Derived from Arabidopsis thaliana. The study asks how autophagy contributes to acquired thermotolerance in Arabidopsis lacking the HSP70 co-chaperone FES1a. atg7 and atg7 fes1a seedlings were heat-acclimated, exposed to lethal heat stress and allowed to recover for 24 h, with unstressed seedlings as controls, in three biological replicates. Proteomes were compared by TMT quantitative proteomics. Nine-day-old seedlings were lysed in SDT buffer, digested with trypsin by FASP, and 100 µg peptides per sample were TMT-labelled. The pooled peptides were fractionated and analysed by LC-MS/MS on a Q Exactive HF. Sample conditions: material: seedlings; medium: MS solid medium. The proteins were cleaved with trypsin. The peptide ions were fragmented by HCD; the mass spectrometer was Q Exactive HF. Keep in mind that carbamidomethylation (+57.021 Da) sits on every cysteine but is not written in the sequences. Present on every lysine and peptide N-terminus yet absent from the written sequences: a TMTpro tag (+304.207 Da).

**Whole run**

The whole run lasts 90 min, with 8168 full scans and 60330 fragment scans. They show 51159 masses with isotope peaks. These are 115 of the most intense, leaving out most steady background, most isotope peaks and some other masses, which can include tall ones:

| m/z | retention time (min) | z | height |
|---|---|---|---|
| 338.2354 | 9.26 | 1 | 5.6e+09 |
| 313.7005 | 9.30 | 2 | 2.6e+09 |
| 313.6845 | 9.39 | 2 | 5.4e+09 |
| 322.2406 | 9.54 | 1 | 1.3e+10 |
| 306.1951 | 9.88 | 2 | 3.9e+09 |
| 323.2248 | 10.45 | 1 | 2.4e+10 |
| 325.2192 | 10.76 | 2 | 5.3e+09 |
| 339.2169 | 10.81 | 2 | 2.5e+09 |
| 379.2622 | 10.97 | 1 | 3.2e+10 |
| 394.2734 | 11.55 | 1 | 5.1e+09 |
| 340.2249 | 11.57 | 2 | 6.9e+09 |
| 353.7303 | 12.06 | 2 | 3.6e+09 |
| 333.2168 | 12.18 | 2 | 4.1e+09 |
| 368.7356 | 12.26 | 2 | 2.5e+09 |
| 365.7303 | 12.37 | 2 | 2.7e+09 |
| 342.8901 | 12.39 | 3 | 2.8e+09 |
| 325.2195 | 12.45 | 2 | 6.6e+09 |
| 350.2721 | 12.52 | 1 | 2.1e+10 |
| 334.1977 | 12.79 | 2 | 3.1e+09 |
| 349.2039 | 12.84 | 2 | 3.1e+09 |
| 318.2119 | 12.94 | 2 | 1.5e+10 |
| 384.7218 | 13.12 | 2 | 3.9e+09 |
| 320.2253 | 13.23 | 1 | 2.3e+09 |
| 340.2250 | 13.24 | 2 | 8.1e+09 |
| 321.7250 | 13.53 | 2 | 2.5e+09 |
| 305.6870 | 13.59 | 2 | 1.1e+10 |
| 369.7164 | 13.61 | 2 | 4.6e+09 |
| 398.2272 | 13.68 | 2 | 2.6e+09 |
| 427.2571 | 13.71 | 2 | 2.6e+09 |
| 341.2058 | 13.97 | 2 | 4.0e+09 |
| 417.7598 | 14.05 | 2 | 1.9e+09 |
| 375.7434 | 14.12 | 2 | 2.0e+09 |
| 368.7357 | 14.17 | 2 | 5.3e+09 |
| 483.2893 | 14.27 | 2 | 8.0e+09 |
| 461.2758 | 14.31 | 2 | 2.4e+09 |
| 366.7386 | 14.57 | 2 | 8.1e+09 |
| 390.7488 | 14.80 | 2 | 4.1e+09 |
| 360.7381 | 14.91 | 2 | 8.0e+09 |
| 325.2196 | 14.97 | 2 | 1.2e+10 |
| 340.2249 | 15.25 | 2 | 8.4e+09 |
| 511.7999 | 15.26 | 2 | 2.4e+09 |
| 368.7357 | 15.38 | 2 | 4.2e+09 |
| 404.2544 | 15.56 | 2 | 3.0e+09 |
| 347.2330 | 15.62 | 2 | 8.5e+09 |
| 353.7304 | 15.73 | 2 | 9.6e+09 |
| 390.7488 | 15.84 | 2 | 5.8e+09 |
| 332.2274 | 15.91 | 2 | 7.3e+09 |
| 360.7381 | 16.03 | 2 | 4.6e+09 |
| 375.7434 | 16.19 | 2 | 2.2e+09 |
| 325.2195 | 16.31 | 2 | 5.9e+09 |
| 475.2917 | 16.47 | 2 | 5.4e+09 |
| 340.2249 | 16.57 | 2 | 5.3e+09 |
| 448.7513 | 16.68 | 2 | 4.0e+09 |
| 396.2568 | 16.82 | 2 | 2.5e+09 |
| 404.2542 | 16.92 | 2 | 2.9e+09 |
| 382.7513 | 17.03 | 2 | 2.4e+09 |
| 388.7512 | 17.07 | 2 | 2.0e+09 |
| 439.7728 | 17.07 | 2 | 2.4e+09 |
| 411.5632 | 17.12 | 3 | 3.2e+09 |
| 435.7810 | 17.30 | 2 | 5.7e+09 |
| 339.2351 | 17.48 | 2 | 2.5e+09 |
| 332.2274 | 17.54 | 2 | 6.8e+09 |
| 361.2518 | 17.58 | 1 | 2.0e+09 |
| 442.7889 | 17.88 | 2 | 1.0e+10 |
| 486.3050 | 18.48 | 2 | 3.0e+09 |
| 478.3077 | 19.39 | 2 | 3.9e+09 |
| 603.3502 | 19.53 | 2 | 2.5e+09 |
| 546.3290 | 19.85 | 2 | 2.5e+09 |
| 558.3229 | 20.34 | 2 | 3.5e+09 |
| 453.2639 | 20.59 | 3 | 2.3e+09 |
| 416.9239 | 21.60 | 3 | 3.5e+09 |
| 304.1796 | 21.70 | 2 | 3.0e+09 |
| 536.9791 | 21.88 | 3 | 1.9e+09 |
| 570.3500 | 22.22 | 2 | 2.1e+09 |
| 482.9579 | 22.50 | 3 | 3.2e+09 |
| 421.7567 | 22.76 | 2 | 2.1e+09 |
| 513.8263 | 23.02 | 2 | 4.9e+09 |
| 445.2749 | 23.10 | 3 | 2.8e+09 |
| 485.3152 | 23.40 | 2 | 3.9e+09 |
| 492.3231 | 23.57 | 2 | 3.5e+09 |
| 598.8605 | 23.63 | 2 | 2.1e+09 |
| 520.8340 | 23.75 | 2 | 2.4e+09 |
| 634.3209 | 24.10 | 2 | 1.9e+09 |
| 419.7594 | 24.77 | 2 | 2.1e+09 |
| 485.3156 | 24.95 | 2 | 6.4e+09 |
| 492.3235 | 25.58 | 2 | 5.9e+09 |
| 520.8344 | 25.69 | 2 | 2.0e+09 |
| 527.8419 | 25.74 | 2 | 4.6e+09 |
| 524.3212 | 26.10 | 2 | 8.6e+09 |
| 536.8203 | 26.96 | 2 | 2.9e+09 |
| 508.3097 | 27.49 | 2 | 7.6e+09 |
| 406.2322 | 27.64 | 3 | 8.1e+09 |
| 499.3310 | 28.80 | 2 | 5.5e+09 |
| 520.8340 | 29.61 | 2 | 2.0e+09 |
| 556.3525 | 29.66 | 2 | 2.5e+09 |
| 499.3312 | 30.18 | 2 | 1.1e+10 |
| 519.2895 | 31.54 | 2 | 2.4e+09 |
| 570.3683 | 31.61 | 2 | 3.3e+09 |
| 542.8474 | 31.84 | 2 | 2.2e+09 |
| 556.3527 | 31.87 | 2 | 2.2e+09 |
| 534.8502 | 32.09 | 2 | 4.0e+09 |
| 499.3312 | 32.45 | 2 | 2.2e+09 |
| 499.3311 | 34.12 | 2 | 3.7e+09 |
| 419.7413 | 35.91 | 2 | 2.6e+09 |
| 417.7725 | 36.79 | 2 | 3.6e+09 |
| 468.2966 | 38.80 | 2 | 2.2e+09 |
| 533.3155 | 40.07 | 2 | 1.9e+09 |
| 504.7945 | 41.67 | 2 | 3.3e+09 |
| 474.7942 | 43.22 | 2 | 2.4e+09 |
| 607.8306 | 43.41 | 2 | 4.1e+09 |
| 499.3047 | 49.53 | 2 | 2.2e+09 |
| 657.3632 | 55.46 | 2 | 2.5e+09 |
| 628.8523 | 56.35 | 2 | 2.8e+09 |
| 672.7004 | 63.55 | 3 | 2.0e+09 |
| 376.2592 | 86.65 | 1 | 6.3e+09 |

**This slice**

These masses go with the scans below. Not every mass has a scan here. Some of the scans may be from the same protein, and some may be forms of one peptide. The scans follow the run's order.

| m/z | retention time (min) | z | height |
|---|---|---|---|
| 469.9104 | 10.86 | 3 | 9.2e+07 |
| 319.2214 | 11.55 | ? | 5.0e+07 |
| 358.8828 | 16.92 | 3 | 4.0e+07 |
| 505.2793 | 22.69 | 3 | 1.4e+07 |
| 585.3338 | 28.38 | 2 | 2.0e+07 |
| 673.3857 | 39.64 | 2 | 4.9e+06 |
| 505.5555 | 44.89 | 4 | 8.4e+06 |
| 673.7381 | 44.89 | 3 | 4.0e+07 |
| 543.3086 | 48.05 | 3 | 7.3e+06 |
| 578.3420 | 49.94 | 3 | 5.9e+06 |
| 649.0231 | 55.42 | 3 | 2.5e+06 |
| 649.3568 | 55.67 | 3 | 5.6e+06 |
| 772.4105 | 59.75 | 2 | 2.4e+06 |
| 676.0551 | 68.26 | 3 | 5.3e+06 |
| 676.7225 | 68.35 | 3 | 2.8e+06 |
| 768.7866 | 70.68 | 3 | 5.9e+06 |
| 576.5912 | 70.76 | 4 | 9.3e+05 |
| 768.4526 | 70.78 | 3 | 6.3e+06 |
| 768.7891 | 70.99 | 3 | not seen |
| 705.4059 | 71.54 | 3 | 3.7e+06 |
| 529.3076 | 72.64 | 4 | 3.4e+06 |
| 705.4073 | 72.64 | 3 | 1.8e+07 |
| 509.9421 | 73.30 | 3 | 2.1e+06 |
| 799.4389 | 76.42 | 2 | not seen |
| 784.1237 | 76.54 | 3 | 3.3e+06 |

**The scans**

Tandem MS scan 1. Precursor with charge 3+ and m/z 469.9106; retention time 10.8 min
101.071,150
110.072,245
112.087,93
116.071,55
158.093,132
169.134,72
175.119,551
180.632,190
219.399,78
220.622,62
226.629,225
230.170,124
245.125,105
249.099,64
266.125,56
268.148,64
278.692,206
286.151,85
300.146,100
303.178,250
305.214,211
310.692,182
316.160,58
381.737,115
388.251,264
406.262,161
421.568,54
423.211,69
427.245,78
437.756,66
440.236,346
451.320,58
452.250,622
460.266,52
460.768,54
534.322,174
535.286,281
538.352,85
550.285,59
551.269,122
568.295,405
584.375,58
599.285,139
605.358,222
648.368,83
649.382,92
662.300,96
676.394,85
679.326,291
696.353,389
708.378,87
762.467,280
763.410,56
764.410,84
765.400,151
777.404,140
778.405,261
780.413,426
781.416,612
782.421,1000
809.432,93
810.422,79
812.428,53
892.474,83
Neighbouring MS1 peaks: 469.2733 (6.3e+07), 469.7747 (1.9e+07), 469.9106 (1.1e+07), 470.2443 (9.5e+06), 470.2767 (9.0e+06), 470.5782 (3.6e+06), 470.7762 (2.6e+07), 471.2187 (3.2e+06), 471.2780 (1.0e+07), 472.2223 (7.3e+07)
Ranking:
1) M[Oxidation]M[Oxidation]IQQHQR (confidence 0.99)
Peaks accounted for: imm Q 101.071, imm H 110.072, imm R-NH3 112.087, y1-NH3 158.093, y1 175.119, y3++ 220.622, y2-NH3 286.151, y2 303.178, tag ion 305.214, y3-NH3 423.211, y3 440.236, b1 452.250, b2-CH4SO 535.286, y4-H2O 550.285, y4-NH3 551.269, y4 568.295, b2 599.285, b3-CH4SO 648.368, y5-NH3 679.326, y5 696.353, y6 809.432, y7-CH4SO 892.474

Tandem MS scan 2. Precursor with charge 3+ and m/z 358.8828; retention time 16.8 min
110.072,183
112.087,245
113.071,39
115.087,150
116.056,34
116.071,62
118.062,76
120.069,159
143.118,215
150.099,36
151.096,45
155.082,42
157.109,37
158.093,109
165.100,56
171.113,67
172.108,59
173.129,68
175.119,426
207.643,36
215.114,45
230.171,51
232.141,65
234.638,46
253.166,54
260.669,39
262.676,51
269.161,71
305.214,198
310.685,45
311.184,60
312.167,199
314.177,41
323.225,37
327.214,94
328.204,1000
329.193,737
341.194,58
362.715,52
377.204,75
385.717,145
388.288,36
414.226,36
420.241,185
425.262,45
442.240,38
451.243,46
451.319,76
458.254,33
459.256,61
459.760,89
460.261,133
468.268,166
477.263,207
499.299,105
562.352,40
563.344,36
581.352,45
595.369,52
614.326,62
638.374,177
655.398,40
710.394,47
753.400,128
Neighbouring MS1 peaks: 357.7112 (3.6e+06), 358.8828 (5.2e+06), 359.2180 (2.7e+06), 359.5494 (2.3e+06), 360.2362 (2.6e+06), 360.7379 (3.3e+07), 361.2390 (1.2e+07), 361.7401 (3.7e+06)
Ranking:
1) N[Deamidated]GLRPGR (confidence 0.99)
Peaks accounted for: imm R-NH3 112.087, internal GL-CO 143.118, internal PG 155.082, y1-H2O 157.109, y1-NH3 158.093, y3++ 165.100, internal GL 171.113, y1 175.119, y2-NH3 215.114, y2 232.141, y4-NH3++ 234.638, tag ion 305.214, y3-H2O 311.184, y3-NH3 312.167, internal GLR 327.214, y6++ 328.204, y3 329.193, b1 420.241, b2-H2O 459.256, y4-NH3 468.268, b2 477.263, a3 562.352, y5-NH3 581.352, y6-NH3 638.374, y6 655.398

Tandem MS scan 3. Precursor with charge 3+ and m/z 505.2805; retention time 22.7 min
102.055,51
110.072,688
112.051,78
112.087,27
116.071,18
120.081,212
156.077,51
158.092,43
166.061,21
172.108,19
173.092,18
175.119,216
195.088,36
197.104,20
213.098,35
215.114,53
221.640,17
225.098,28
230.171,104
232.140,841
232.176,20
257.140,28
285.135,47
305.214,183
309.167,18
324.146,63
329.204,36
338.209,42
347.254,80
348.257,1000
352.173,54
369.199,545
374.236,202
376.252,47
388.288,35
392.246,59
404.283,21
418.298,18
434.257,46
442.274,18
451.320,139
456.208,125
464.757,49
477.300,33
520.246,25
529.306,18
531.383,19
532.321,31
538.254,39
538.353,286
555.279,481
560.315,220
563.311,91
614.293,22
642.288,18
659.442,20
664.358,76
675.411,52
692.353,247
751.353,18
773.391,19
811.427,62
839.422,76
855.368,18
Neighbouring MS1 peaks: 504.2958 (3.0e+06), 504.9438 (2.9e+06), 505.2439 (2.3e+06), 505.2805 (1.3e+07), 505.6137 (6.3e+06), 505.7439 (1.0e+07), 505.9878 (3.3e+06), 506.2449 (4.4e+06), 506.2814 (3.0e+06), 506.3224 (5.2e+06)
Ranking:
1) SNGEFHSK (confidence 0.99)
Peaks accounted for: imm E 102.055, imm H 110.072, imm F 120.081, tag ion 305.214, y3-H2O++ 329.204, y3++ 338.209, b1 392.246, y1 451.320, y2 538.353, b3 563.311, a4 664.358, y3 675.411, b4 692.353, a5 811.427, b5 839.422

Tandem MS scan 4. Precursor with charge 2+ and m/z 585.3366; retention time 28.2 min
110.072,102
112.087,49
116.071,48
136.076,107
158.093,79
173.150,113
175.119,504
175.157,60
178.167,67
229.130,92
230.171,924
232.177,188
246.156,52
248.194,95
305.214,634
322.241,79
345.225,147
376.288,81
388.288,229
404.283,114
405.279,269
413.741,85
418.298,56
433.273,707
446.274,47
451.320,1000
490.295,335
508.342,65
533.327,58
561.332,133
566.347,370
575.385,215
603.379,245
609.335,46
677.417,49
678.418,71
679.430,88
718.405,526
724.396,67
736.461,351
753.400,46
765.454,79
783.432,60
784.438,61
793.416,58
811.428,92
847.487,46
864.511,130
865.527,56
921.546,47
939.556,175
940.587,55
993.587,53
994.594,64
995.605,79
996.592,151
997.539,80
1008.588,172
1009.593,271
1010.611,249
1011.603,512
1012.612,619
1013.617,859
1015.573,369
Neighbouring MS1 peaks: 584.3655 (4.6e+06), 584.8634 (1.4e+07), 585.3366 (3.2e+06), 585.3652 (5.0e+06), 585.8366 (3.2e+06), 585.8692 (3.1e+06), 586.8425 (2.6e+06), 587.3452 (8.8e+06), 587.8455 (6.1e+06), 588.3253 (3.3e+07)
Ranking:
1) QQYSLAR (confidence 0.99)
Peaks accounted for: imm R-NH3 112.087, imm Y 136.076, y1-NH3 158.093, y1 175.119, y2-NH3 229.130, y2 246.156, tag ion 305.214, a1 405.279, b1 433.273, y4 446.274, b2 561.332, y5 609.335, b3 724.396, a4 783.432, a4 isotope 784.438, b4-H2O 793.416, b4 811.428

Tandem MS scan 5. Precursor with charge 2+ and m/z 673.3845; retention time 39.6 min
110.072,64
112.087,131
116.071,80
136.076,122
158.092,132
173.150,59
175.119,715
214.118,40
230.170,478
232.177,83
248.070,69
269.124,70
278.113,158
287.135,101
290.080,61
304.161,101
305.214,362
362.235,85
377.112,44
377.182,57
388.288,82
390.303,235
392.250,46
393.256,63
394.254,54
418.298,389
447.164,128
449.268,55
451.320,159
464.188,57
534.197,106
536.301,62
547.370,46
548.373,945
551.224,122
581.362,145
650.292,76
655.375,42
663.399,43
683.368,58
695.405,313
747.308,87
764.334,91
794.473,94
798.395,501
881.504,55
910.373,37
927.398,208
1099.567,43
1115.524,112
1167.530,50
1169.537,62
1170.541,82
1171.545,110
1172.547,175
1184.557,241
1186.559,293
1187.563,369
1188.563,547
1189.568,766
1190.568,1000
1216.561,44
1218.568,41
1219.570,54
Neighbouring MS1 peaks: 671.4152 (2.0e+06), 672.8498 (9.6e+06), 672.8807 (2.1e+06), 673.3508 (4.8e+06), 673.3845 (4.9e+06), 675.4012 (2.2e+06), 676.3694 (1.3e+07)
Ranking:
1) GSSFDPK (confidence 0.99)
Peaks accounted for: tag ion 305.214, b1 362.235, b2 449.268, y1 451.320, b3 536.301, y2 548.373, a4 655.375, y3 663.399, b4 683.368, b5 798.395
Probably mixed in: IYNVSCER [z=2] - y1 175.119, y2 304.161, y4 551.224, b2 581.362, y5 650.292, b3 695.405, y6 764.334, b4 794.473, b5 881.504, y7 927.398

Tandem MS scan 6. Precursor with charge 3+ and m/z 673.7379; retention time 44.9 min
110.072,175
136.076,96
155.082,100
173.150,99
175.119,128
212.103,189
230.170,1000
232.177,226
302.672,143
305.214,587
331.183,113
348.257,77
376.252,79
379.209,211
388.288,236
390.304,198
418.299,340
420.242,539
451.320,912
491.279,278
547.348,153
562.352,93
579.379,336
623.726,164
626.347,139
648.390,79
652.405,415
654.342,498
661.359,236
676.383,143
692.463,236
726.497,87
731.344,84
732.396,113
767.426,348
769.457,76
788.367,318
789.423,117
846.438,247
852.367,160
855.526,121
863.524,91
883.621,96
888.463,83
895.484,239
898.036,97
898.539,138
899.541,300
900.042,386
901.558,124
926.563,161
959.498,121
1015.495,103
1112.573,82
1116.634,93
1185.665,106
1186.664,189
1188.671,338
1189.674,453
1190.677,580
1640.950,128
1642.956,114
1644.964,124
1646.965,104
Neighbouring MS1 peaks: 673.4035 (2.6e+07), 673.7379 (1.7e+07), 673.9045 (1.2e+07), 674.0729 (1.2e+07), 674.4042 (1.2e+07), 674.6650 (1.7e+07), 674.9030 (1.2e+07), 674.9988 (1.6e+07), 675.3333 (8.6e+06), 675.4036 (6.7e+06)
Ranking:
1) IEEM[Oxidation]EAIKK (confidence 0.90)
Peaks accounted for: tag ion 305.214, a1 390.304, b1 418.299, y1 451.320, a3 648.390, precursor-CH4SO+++ 652.405, b3 676.383, y2 883.621, b5-CH4SO 888.463, b6-CH4SO 959.498
Probably mixed in: GGQGGAGGPGGLGGPM[Oxidation]DFGR [z=3] - y1 175.119, y3 379.209, b5 661.359, b6 732.396, b7 789.423, b8 846.438, y8 852.367

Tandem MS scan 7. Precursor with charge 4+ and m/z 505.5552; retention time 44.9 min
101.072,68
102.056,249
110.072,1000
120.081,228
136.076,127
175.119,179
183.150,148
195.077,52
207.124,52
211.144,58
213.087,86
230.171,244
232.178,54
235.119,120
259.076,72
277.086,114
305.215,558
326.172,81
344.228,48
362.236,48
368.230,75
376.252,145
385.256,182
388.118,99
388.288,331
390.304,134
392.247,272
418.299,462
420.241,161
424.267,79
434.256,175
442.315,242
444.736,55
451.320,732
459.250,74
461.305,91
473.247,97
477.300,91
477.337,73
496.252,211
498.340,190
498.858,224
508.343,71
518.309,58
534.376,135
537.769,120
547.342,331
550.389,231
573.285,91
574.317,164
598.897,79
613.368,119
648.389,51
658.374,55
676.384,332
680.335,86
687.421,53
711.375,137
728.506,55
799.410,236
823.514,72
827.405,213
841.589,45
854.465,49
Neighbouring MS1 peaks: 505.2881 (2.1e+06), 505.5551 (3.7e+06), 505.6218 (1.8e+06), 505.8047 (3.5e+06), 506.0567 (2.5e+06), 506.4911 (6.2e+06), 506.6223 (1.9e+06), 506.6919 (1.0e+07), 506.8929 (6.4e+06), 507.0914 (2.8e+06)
The same neutral mass as scan 6, at another charge and at about the same time. Recurring here: scan 6's b1, b3 and y1.
Ranking:
1) IEEM[Oxidation]EAIKK (confidence 0.99)
Peaks accounted for: imm E 102.056, tag ion 305.215, a1 390.304, b1 418.299, y2++ 442.315, y1 451.320, y3++ 498.858, y4++ 534.376, b2 547.342, y5++ 598.897, a3 648.389, b3-H2O 658.374, b3 676.384
Probably mixed in: GPDHPHEAQKPLDLPIR [z=5] - y1 175.119, y3 385.256, y4 498.340, b3 574.317, y5 613.368, b4 711.375

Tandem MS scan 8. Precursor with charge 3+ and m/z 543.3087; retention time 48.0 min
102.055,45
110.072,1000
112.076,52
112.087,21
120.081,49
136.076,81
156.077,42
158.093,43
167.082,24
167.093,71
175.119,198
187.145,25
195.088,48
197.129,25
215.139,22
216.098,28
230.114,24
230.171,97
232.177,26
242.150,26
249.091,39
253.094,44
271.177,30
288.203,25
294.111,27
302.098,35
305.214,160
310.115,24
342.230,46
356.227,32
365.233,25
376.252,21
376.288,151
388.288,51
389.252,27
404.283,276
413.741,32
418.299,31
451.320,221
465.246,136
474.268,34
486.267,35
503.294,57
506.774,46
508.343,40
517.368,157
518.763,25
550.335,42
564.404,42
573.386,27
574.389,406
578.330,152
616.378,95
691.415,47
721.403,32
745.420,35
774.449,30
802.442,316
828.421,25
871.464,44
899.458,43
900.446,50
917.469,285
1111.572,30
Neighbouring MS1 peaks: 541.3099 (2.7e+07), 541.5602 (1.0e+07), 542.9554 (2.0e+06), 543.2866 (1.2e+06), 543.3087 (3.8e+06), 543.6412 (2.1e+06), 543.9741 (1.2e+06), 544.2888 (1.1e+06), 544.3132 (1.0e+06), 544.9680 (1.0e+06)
Ranking:
1) VLGHN[Deamidated]GEINTLR (confidence 0.99)
Peaks accounted for: imm E 102.055, imm H 110.072, imm R-NH3 112.087, y1-NH3 158.093, internal GH-CO 167.093, y1 175.119, internal TL-CO 187.145, internal GH 195.088, internal TL-H2O 197.129, internal TL 215.139, internal NT 216.098, internal HN[Deamidated] 253.094, y2-NH3 271.177, y2 288.203, internal N[Deamidated]GE 302.098, tag ion 305.214, internal GHN[Deamidated] 310.115, b4++ 356.227, a1 376.288, y3 389.252, b1 404.283, b5++ 413.741, y4-NH3 486.267, y4 503.294, b7++ 506.774, b2 517.368, y9-H2O++ 518.763, b3 574.389, y5 616.378, y6 745.420, y7 802.442, y8-H2O 899.458, y8-NH3 900.446, y8 917.469

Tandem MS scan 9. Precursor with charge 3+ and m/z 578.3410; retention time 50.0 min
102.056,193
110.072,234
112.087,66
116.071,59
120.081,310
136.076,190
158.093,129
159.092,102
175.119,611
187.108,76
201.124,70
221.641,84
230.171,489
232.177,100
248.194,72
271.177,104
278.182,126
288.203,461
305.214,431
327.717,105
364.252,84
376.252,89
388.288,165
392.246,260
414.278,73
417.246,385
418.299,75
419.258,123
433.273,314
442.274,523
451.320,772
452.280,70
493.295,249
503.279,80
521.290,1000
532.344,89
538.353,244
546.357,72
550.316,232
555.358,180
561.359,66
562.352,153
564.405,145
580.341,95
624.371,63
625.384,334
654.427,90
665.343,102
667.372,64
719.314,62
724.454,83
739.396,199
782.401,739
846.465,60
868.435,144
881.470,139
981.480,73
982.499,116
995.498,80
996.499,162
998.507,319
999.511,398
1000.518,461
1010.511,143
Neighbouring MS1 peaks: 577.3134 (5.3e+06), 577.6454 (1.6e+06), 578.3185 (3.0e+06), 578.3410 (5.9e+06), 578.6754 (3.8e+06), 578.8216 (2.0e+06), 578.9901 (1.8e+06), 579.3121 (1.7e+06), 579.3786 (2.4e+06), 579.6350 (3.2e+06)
Ranking:
1) HIVVDDDALK (confidence 0.90)
Peaks accounted for: imm H 110.072, b1++ 221.641, b2++ 278.182, tag ion 305.214, b3++ 327.717, a1 414.278, b1 442.274, y1 451.320, b2 555.358, y2 564.405, b3 654.427
Probably mixed in: QFSDVEVSSK [z=3] - y2 538.353, b2 580.341, y3 625.384, b3 667.372, y4 724.454, b4 782.401, b5 881.470, b6 1010.511

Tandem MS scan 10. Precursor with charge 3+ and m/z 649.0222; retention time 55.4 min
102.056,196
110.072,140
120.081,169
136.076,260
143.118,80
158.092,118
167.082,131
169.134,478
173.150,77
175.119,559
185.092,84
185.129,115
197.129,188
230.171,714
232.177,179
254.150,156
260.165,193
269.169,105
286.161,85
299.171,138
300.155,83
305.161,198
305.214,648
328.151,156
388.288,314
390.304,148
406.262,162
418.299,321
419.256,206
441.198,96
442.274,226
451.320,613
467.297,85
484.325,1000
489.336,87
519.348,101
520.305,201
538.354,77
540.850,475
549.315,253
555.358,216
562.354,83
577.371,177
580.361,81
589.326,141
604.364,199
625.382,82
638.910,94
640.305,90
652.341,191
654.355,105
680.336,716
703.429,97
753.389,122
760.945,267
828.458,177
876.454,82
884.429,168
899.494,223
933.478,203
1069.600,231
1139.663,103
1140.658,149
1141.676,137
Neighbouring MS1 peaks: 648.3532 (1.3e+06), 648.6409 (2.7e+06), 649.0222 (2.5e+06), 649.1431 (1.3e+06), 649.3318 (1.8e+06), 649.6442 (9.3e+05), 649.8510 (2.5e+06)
Ranking:
1) NTCPVGIATQDPVLR (confidence 0.99)
Peaks accounted for: y1-NH3 158.092, y1 175.119, internal PVG 254.150, tag ion 305.214, b1 419.256, y4-NH3 467.297, y4 484.325, b2 520.305, a3 652.341, b3 680.336, y7 828.458, b5 876.454, y8 899.494, b6 933.478, y10 1069.600

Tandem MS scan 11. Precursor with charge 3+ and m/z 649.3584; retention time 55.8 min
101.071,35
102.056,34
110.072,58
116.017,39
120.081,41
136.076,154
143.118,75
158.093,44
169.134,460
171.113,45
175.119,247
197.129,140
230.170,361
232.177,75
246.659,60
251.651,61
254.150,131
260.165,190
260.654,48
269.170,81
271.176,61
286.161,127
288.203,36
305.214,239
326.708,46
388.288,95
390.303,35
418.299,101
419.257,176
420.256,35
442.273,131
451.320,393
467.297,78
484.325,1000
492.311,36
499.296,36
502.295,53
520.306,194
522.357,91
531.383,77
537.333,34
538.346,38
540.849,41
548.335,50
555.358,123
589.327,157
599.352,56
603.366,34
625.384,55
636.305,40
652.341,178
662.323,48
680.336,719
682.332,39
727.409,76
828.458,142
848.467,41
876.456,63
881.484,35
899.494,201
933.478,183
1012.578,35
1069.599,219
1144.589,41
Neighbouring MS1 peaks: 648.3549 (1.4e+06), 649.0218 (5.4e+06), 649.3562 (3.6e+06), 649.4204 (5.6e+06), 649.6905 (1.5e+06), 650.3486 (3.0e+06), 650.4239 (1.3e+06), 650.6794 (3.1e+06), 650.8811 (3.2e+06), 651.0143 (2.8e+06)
Ranking:
1) NTCPVGIATQDPVLR as its M+1 isotope (confidence 0.99)
Peaks accounted for: imm Q 101.071, internal GI-CO 143.118, y1-NH3 158.093, internal PV-CO 169.134, internal GI 171.113, y1 175.119, internal PV 197.129, internal PVG 254.150, y2-NH3 271.176, y2 288.203, tag ion 305.214, b1 419.257, y4-NH3 467.297, y4 484.325, a2 492.311, b2-H2O 502.295, b2 520.306, y5 599.352, a3 652.341, b3-H2O 662.323, b3 680.336, y6 727.409, y7 828.458, a5 848.467, b5 876.456, y8-H2O 881.484, y8 899.494, b6 933.478, y9 1012.578, y10 1069.599

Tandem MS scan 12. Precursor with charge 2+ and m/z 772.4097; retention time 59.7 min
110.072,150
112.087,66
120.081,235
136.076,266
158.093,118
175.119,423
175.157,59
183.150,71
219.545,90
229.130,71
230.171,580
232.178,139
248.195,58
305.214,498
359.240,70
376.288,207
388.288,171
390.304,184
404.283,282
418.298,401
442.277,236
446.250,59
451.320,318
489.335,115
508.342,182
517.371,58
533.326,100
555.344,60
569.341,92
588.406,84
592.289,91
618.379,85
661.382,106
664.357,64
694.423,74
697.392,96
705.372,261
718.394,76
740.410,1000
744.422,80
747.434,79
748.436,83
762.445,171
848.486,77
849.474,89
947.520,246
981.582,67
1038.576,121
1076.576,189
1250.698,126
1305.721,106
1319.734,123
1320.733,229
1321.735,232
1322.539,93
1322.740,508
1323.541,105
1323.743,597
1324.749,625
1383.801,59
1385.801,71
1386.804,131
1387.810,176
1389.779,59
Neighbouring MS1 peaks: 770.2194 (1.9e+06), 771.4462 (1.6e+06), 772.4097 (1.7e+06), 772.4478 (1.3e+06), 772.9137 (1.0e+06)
Ranking:
1) VEGATFEM[Oxidation]LAR (confidence 0.99)
Peaks accounted for: imm R-NH3 112.087, imm F 120.081, y1-NH3 158.093, y1 175.119, y2-NH3 229.130, tag ion 305.214, y3 359.240, a1 376.288, b1 404.283, y4-CH4SO 442.277, b2 533.326, b4 661.382, y6-CH4SO 718.394, precursor-CH4SO++ 740.410, b5-H2O 744.422

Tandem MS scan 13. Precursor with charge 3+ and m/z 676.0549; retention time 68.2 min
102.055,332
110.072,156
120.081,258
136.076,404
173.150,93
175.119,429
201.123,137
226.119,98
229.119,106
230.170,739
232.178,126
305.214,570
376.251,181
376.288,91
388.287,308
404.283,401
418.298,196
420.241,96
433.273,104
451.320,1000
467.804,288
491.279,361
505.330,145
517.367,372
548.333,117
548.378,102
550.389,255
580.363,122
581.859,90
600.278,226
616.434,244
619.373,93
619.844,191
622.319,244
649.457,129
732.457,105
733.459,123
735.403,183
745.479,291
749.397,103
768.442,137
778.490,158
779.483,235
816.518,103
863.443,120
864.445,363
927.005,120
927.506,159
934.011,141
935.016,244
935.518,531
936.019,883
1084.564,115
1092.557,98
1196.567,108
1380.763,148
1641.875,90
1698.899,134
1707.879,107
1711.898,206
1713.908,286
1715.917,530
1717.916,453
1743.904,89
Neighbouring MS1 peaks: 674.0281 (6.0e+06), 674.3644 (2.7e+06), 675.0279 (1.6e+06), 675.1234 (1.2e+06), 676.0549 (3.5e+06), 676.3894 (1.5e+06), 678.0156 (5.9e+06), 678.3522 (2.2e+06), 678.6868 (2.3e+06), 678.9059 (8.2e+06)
Ranking:
1) ADMLELDREVVK (confidence 0.99)
Peaks accounted for: imm E 102.055, tag ion 305.214, b1 376.251, y1 451.320, y5++ 467.804, b2 491.279, y2 550.389, y7++ 581.859, b3 622.319, y3 649.457, b4 735.403, y10++ 768.442, b5 864.445, b7 1092.557

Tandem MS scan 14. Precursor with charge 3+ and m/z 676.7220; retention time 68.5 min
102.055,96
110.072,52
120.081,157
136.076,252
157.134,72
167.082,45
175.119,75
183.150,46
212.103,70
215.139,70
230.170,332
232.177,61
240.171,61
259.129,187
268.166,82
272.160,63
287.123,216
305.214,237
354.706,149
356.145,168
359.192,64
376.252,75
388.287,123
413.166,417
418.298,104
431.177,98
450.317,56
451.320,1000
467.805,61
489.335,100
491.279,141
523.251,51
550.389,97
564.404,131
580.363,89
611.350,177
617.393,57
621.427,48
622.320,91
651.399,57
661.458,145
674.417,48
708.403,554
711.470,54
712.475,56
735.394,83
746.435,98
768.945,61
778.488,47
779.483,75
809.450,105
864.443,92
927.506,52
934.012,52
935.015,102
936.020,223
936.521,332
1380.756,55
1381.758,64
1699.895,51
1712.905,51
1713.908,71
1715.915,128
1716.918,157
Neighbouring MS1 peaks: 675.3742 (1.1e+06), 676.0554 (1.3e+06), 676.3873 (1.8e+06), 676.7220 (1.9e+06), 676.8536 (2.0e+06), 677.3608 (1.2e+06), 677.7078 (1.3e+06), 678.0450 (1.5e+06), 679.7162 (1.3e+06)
Ranking:
1) ADMLELDREVVK as its M+2 isotope (confidence 0.99)
Peaks accounted for: imm E 102.055, tag ion 305.214, b1 376.252, y1 451.320, y5++ 467.805, b2 491.279, y2 550.389, b3 622.320, b5 864.443

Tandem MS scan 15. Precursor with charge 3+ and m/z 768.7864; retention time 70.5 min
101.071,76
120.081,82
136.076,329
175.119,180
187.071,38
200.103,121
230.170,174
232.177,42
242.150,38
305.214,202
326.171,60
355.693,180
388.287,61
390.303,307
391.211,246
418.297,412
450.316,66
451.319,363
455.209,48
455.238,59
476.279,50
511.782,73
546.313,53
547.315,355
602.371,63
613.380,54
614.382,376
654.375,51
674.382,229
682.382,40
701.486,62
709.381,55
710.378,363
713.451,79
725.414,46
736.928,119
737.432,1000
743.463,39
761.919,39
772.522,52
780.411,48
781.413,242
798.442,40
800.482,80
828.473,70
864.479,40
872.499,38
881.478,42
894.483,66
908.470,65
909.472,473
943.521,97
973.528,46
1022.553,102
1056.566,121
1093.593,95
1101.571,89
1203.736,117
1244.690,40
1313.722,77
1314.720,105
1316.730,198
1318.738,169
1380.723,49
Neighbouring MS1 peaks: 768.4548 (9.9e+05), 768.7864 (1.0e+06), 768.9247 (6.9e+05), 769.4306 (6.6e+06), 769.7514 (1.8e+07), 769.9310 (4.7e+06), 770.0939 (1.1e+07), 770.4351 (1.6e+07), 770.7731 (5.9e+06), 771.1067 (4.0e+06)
Ranking:
1) IPLDEVEPASEIVKR as its M+1 isotope (confidence 0.30)
2) none of these (confidence 0.70)
Peaks accounted for: y1 175.119, tag ion 305.214, a1 390.303, b1 418.297, y8++ 602.371, b4 743.463, b5 872.499, y14++ 943.521, y8 1203.736

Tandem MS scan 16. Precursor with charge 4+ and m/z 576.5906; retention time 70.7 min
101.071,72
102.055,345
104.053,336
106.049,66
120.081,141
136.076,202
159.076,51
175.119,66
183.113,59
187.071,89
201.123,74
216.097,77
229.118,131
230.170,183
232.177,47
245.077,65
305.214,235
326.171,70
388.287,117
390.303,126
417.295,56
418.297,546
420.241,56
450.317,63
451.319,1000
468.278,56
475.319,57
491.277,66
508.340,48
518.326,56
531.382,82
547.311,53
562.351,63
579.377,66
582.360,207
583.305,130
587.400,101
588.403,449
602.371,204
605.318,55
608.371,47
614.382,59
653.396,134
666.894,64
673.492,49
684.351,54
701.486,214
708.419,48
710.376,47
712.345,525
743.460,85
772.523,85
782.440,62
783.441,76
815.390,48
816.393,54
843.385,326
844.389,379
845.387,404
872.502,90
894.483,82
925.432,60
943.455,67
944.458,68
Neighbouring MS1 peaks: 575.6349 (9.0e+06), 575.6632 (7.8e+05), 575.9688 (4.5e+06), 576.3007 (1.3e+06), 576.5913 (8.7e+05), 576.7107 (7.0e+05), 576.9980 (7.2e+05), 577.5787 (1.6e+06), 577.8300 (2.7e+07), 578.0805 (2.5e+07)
Ranking:
1) IPLDEVEPASEIVKR (confidence 0.90)
Peaks accounted for: imm E 102.055, y1 175.119, tag ion 305.214, a1 390.303, b1 418.297, y6++ 518.326, y8++ 602.371, y9++ 666.894, b4 743.460, b5 872.502

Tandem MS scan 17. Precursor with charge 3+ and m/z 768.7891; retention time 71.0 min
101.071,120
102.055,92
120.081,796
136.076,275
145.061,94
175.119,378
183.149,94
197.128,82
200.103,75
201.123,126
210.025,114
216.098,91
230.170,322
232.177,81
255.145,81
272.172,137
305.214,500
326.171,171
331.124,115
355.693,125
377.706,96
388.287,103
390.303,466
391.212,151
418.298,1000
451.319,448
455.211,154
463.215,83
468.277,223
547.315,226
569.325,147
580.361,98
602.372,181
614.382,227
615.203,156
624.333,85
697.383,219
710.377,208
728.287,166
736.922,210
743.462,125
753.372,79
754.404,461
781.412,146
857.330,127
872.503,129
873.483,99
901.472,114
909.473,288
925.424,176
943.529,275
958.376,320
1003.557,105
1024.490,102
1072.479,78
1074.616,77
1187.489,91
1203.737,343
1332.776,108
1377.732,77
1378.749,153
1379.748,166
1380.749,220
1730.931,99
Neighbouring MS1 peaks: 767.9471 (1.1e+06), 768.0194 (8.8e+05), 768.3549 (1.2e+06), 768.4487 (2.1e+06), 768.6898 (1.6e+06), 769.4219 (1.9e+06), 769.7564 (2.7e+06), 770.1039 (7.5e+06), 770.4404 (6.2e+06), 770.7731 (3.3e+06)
Ranking:
1) IPLDEVEPASEIVKR as its M+1 isotope (confidence 0.85)
2) none of these (confidence 0.15)
Peaks accounted for: imm E 102.055, y1 175.119, tag ion 305.214, internal PLD 326.171, a1 390.303, b1 418.298, internal PLDE 455.211, y8++ 602.372, b4 743.462, b5 872.503, y14++ 943.529, y8 1203.737, y9 1332.776

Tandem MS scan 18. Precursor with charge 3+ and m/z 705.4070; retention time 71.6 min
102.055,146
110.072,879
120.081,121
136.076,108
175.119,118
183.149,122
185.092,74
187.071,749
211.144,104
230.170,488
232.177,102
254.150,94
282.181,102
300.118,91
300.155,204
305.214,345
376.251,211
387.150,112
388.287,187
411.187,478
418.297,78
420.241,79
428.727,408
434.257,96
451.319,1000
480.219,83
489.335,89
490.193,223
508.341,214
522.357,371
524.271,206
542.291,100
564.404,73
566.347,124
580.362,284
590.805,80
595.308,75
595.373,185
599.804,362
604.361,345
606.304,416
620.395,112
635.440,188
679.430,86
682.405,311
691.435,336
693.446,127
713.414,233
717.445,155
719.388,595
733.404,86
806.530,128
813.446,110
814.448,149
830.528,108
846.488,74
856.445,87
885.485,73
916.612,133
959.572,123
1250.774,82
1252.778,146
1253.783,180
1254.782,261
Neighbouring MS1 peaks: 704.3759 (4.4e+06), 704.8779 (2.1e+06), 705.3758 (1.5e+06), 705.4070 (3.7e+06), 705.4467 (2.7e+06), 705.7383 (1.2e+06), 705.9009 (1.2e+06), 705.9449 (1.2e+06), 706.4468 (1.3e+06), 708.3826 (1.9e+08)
Ranking:
1) N[Deamidated]GEIHLNDPLAIAK (confidence 0.99)
Peaks accounted for: imm E 102.055, imm H 110.072, internal PLA 282.181, internal GEI 300.155, tag ion 305.214, b1 420.241, b5++ 428.727, y1 451.319, internal HLND 480.219, y2 522.357, b7++ 542.291, b8++ 599.804, b3 606.304, y3 635.440, b4 719.388, b5 856.445, y6 916.612

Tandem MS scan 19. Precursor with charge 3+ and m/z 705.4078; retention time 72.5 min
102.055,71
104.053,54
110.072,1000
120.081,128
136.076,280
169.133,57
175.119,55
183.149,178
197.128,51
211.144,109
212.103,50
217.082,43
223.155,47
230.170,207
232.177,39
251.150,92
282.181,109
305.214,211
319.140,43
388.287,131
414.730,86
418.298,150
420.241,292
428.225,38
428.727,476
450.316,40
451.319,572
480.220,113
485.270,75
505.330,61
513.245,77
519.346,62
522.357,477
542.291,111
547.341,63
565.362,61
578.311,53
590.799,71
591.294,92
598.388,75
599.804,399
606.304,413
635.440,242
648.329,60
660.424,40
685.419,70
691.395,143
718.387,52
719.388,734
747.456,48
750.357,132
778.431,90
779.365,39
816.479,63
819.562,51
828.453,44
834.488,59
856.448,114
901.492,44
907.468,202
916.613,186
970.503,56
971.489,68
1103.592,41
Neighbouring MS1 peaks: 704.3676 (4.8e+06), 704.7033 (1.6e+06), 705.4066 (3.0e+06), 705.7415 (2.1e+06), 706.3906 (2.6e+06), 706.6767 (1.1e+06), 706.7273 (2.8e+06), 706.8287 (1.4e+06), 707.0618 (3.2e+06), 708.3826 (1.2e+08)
Same precursor as scan 18. The peaks in common include that scan's b5, b5++, b7++, b8++, y1, y2, y3 and y6.
Ranking:
1) N[Deamidated]GEIHLNDPLAIAK (confidence 0.99)
Peaks accounted for: imm E 102.055, imm H 110.072, internal PL-CO 183.149, internal PL 211.144, internal IH-CO 223.155, internal IH 251.150, internal PLA 282.181, tag ion 305.214, b1 420.241, b5++ 428.727, y1 451.319, internal HLND 480.220, b6++ 485.270, y2-NH3 505.330, y2 522.357, b7++ 542.291, a3 578.311, b8-H2O++ 590.799, b8-NH3++ 591.294, b8++ 599.804, b3 606.304, y3 635.440, b9++ 648.329, a4 691.395, b4 719.388, y5 819.562, a5 828.453, b5 856.448, y6 916.613

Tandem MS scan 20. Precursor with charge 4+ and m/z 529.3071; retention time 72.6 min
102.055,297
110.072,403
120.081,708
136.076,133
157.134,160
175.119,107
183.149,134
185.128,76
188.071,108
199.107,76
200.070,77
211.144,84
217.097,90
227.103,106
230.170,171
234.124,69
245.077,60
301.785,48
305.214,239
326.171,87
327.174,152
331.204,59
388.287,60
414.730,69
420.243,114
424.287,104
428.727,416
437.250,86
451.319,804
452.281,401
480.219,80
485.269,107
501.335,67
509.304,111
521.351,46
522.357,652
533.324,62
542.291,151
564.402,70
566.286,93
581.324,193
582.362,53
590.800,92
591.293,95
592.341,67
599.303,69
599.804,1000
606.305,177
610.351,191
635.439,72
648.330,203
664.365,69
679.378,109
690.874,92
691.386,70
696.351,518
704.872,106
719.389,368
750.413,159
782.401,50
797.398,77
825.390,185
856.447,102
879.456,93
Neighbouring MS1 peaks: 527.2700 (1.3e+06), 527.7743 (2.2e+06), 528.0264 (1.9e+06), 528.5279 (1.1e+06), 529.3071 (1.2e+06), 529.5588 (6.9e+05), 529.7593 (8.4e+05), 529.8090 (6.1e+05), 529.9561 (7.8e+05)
Same neutral mass as scan 18, in a different charge state. The peaks in common include scan 18's b4, b5, b5++, b7++, b8++, y1, y2 and y3.
Ranking:
1) N[Deamidated]GEIHLNDPLAIAK (confidence 0.99)
Peaks accounted for: imm E 102.055, imm H 110.072, internal LA-CO 157.134, internal PL-CO 183.149, internal LA 185.128, internal PL 211.144, tag ion 305.214, internal DPL 326.171, b1 420.243, b5++ 428.727, y1 451.319, internal HLND 480.219, b6++ 485.269, y2 522.357, b7++ 542.291, b8-H2O++ 590.800, b8-NH3++ 591.293, b8++ 599.804, b3 606.305, y3 635.439, b9++ 648.330, b10++ 704.872, b4 719.389, b5 856.447

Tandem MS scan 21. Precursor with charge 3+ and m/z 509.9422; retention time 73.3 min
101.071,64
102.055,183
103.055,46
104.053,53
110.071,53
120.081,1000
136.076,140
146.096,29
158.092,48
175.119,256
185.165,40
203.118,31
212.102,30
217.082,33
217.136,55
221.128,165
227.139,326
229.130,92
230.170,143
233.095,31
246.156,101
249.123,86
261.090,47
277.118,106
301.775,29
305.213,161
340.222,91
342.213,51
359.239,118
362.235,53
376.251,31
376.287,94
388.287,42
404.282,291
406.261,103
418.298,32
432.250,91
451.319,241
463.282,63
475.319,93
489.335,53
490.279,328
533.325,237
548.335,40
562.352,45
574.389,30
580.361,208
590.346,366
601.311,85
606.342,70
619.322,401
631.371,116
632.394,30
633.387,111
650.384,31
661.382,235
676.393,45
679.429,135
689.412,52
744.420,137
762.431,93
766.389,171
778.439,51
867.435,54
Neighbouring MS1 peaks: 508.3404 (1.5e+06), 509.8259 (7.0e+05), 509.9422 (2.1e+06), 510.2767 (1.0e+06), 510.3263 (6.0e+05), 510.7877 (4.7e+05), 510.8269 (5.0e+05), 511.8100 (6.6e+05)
Relative to scan 12, this peptide measures about 16.00 Da lighter. The peaks in common include scan 12's b1, b2, b4, y1 and y3.
Ranking:
1) VEGATFEMLAR (confidence 0.99)
Peaks accounted for: imm E 102.055, imm M 104.053, imm F 120.081, y1-NH3 158.092, y1 175.119, internal TF-CO 221.128, y2-NH3 229.130, internal EM-CO 233.095, y2 246.156, internal TF 249.123, internal EM 261.090, internal FE 277.118, tag ion 305.213, y3-NH3 342.213, y3 359.239, a1 376.287, b1 404.282, y4 490.279, b2 533.325, a3 562.352, b3 590.346, y5-H2O 601.311, y5 619.322, a4 633.387, b4 661.382, b5-H2O 744.420, b5 762.431, y6 766.389, y7 867.435

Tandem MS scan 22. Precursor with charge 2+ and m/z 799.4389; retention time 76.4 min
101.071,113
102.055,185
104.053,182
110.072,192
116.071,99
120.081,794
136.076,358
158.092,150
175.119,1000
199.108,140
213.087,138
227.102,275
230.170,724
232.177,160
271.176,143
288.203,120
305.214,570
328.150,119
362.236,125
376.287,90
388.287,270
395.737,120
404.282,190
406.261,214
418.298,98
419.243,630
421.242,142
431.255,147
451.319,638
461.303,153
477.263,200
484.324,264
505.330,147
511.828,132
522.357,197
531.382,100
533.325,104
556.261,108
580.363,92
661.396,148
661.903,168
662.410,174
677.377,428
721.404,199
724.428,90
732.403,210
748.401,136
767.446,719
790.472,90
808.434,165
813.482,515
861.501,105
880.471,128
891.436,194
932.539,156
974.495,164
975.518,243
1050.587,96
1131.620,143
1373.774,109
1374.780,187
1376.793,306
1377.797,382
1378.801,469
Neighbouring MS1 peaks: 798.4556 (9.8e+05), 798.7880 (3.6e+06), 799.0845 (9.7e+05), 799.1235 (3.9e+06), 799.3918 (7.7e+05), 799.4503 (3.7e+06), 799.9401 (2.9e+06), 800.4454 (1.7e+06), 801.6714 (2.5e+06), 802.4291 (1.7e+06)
Ranking:
1) TVTDSLEM[Oxidation]LIR (confidence 0.90)
Peaks accounted for: imm E 102.055, imm M 104.053, y1-NH3 158.092, y1 175.119, y2-NH3 271.176, y2 288.203, tag ion 305.214, b1 406.261, y4-CH4SO 484.324, b2 505.330, b4 721.404, precursor-CH4SO++ 767.446, b5 808.434, y7-CH4SO 813.482, y8-H2O 974.495

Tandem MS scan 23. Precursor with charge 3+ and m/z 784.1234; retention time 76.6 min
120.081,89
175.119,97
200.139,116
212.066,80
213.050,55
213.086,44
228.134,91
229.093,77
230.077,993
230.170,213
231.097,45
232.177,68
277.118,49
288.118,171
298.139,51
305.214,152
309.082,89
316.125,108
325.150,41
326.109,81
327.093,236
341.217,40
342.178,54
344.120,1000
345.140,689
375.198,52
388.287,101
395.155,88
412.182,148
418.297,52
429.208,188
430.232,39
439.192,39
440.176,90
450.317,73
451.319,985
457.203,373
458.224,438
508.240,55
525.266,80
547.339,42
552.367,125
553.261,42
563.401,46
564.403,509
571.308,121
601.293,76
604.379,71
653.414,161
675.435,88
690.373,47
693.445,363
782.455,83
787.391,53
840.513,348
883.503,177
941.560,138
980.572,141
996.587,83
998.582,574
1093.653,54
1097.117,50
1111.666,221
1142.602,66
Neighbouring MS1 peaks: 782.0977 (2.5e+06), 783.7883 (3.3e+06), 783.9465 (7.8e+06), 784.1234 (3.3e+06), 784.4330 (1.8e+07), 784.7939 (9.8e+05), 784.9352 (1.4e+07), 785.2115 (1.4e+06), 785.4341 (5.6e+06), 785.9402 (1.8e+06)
Ranking:
1) IELKDIIESVPEAER as its M+1 isotope (confidence 0.65)
2) none of these (confidence 0.35)
Peaks accounted for: y1 175.119, tag ion 305.214, y3 375.198, b1 418.297, b2 547.339, y5 601.293, b5++ 604.379, y7 787.391, y10 1142.602

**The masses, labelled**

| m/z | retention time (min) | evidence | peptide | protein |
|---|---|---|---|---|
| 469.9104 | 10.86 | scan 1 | M[Oxidation]M[Oxidation]IQQHQR | GLT1 |
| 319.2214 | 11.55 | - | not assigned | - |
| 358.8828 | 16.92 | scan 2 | N[Deamidated]GLRPGR | GLT1 |
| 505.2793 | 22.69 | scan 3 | SNGEFHSK | GLT1 |
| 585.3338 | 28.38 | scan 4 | QQYSLAR | GLT1 |
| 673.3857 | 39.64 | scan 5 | GSSFDPK | GLT1 |
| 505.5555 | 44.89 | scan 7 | IEEM[Oxidation]EAIKK | GLT1 |
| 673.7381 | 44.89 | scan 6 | IEEM[Oxidation]EAIKK | GLT1 |
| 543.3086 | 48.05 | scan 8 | VLGHN[Deamidated]GEINTLR | GLT1 |
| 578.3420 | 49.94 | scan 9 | HIVVDDDALK | GLT1 |
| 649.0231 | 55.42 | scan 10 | NTCPVGIATQDPVLR | GLT1 |
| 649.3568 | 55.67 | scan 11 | NTCPVGIATQDPVLR as its M+1 isotope | GLT1 |
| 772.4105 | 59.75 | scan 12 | VEGATFEM[Oxidation]LAR | GLT1 |
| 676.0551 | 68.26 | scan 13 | ADMLELDREVVK | GLT1 |
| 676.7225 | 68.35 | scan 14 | ADMLELDREVVK as its M+2 isotope | GLT1 |
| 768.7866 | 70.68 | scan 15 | IPLDEVEPASEIVKR as its M+1 isotope (only a guess) | GLT1, if the peptide is right |
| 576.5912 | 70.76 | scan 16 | IPLDEVEPASEIVKR | GLT1 |
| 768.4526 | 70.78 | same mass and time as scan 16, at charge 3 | IPLDEVEPASEIVKR | GLT1 |
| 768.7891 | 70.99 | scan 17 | IPLDEVEPASEIVKR as its M+1 isotope | GLT1 |
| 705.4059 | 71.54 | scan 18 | N[Deamidated]GEIHLNDPLAIAK | GLT1 |
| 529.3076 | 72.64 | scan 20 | N[Deamidated]GEIHLNDPLAIAK | GLT1 |
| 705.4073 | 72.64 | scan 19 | N[Deamidated]GEIHLNDPLAIAK | GLT1 |
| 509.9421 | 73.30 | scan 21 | VEGATFEMLAR | GLT1 |
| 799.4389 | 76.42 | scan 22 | TVTDSLEM[Oxidation]LIR | GLT1 |
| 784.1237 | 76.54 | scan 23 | IELKDIIESVPEAER as its M+1 isotope (uncertain) | GLT1, if the peptide is right |

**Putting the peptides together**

- Scans 1, 2, 3, 4, 5, 6, 7, 8, 9, 10, 11, 12, 13, 14, 16, 17, 18, 19, 20, 21 and 22: 14 peptides of Glutamate synthase 1 [NADH], chloroplastic (GLT1, Q9LV03). These scans cover residues 133-143, 349-360, 473-479, 523-539, 695-703, 833-840, 897-907, 943-956, 998-1012, 1273-1287, 1327-1338, 1479-1485 and 1593-1600 of its 2208 residues. Scans 15 and 23 may belong here too.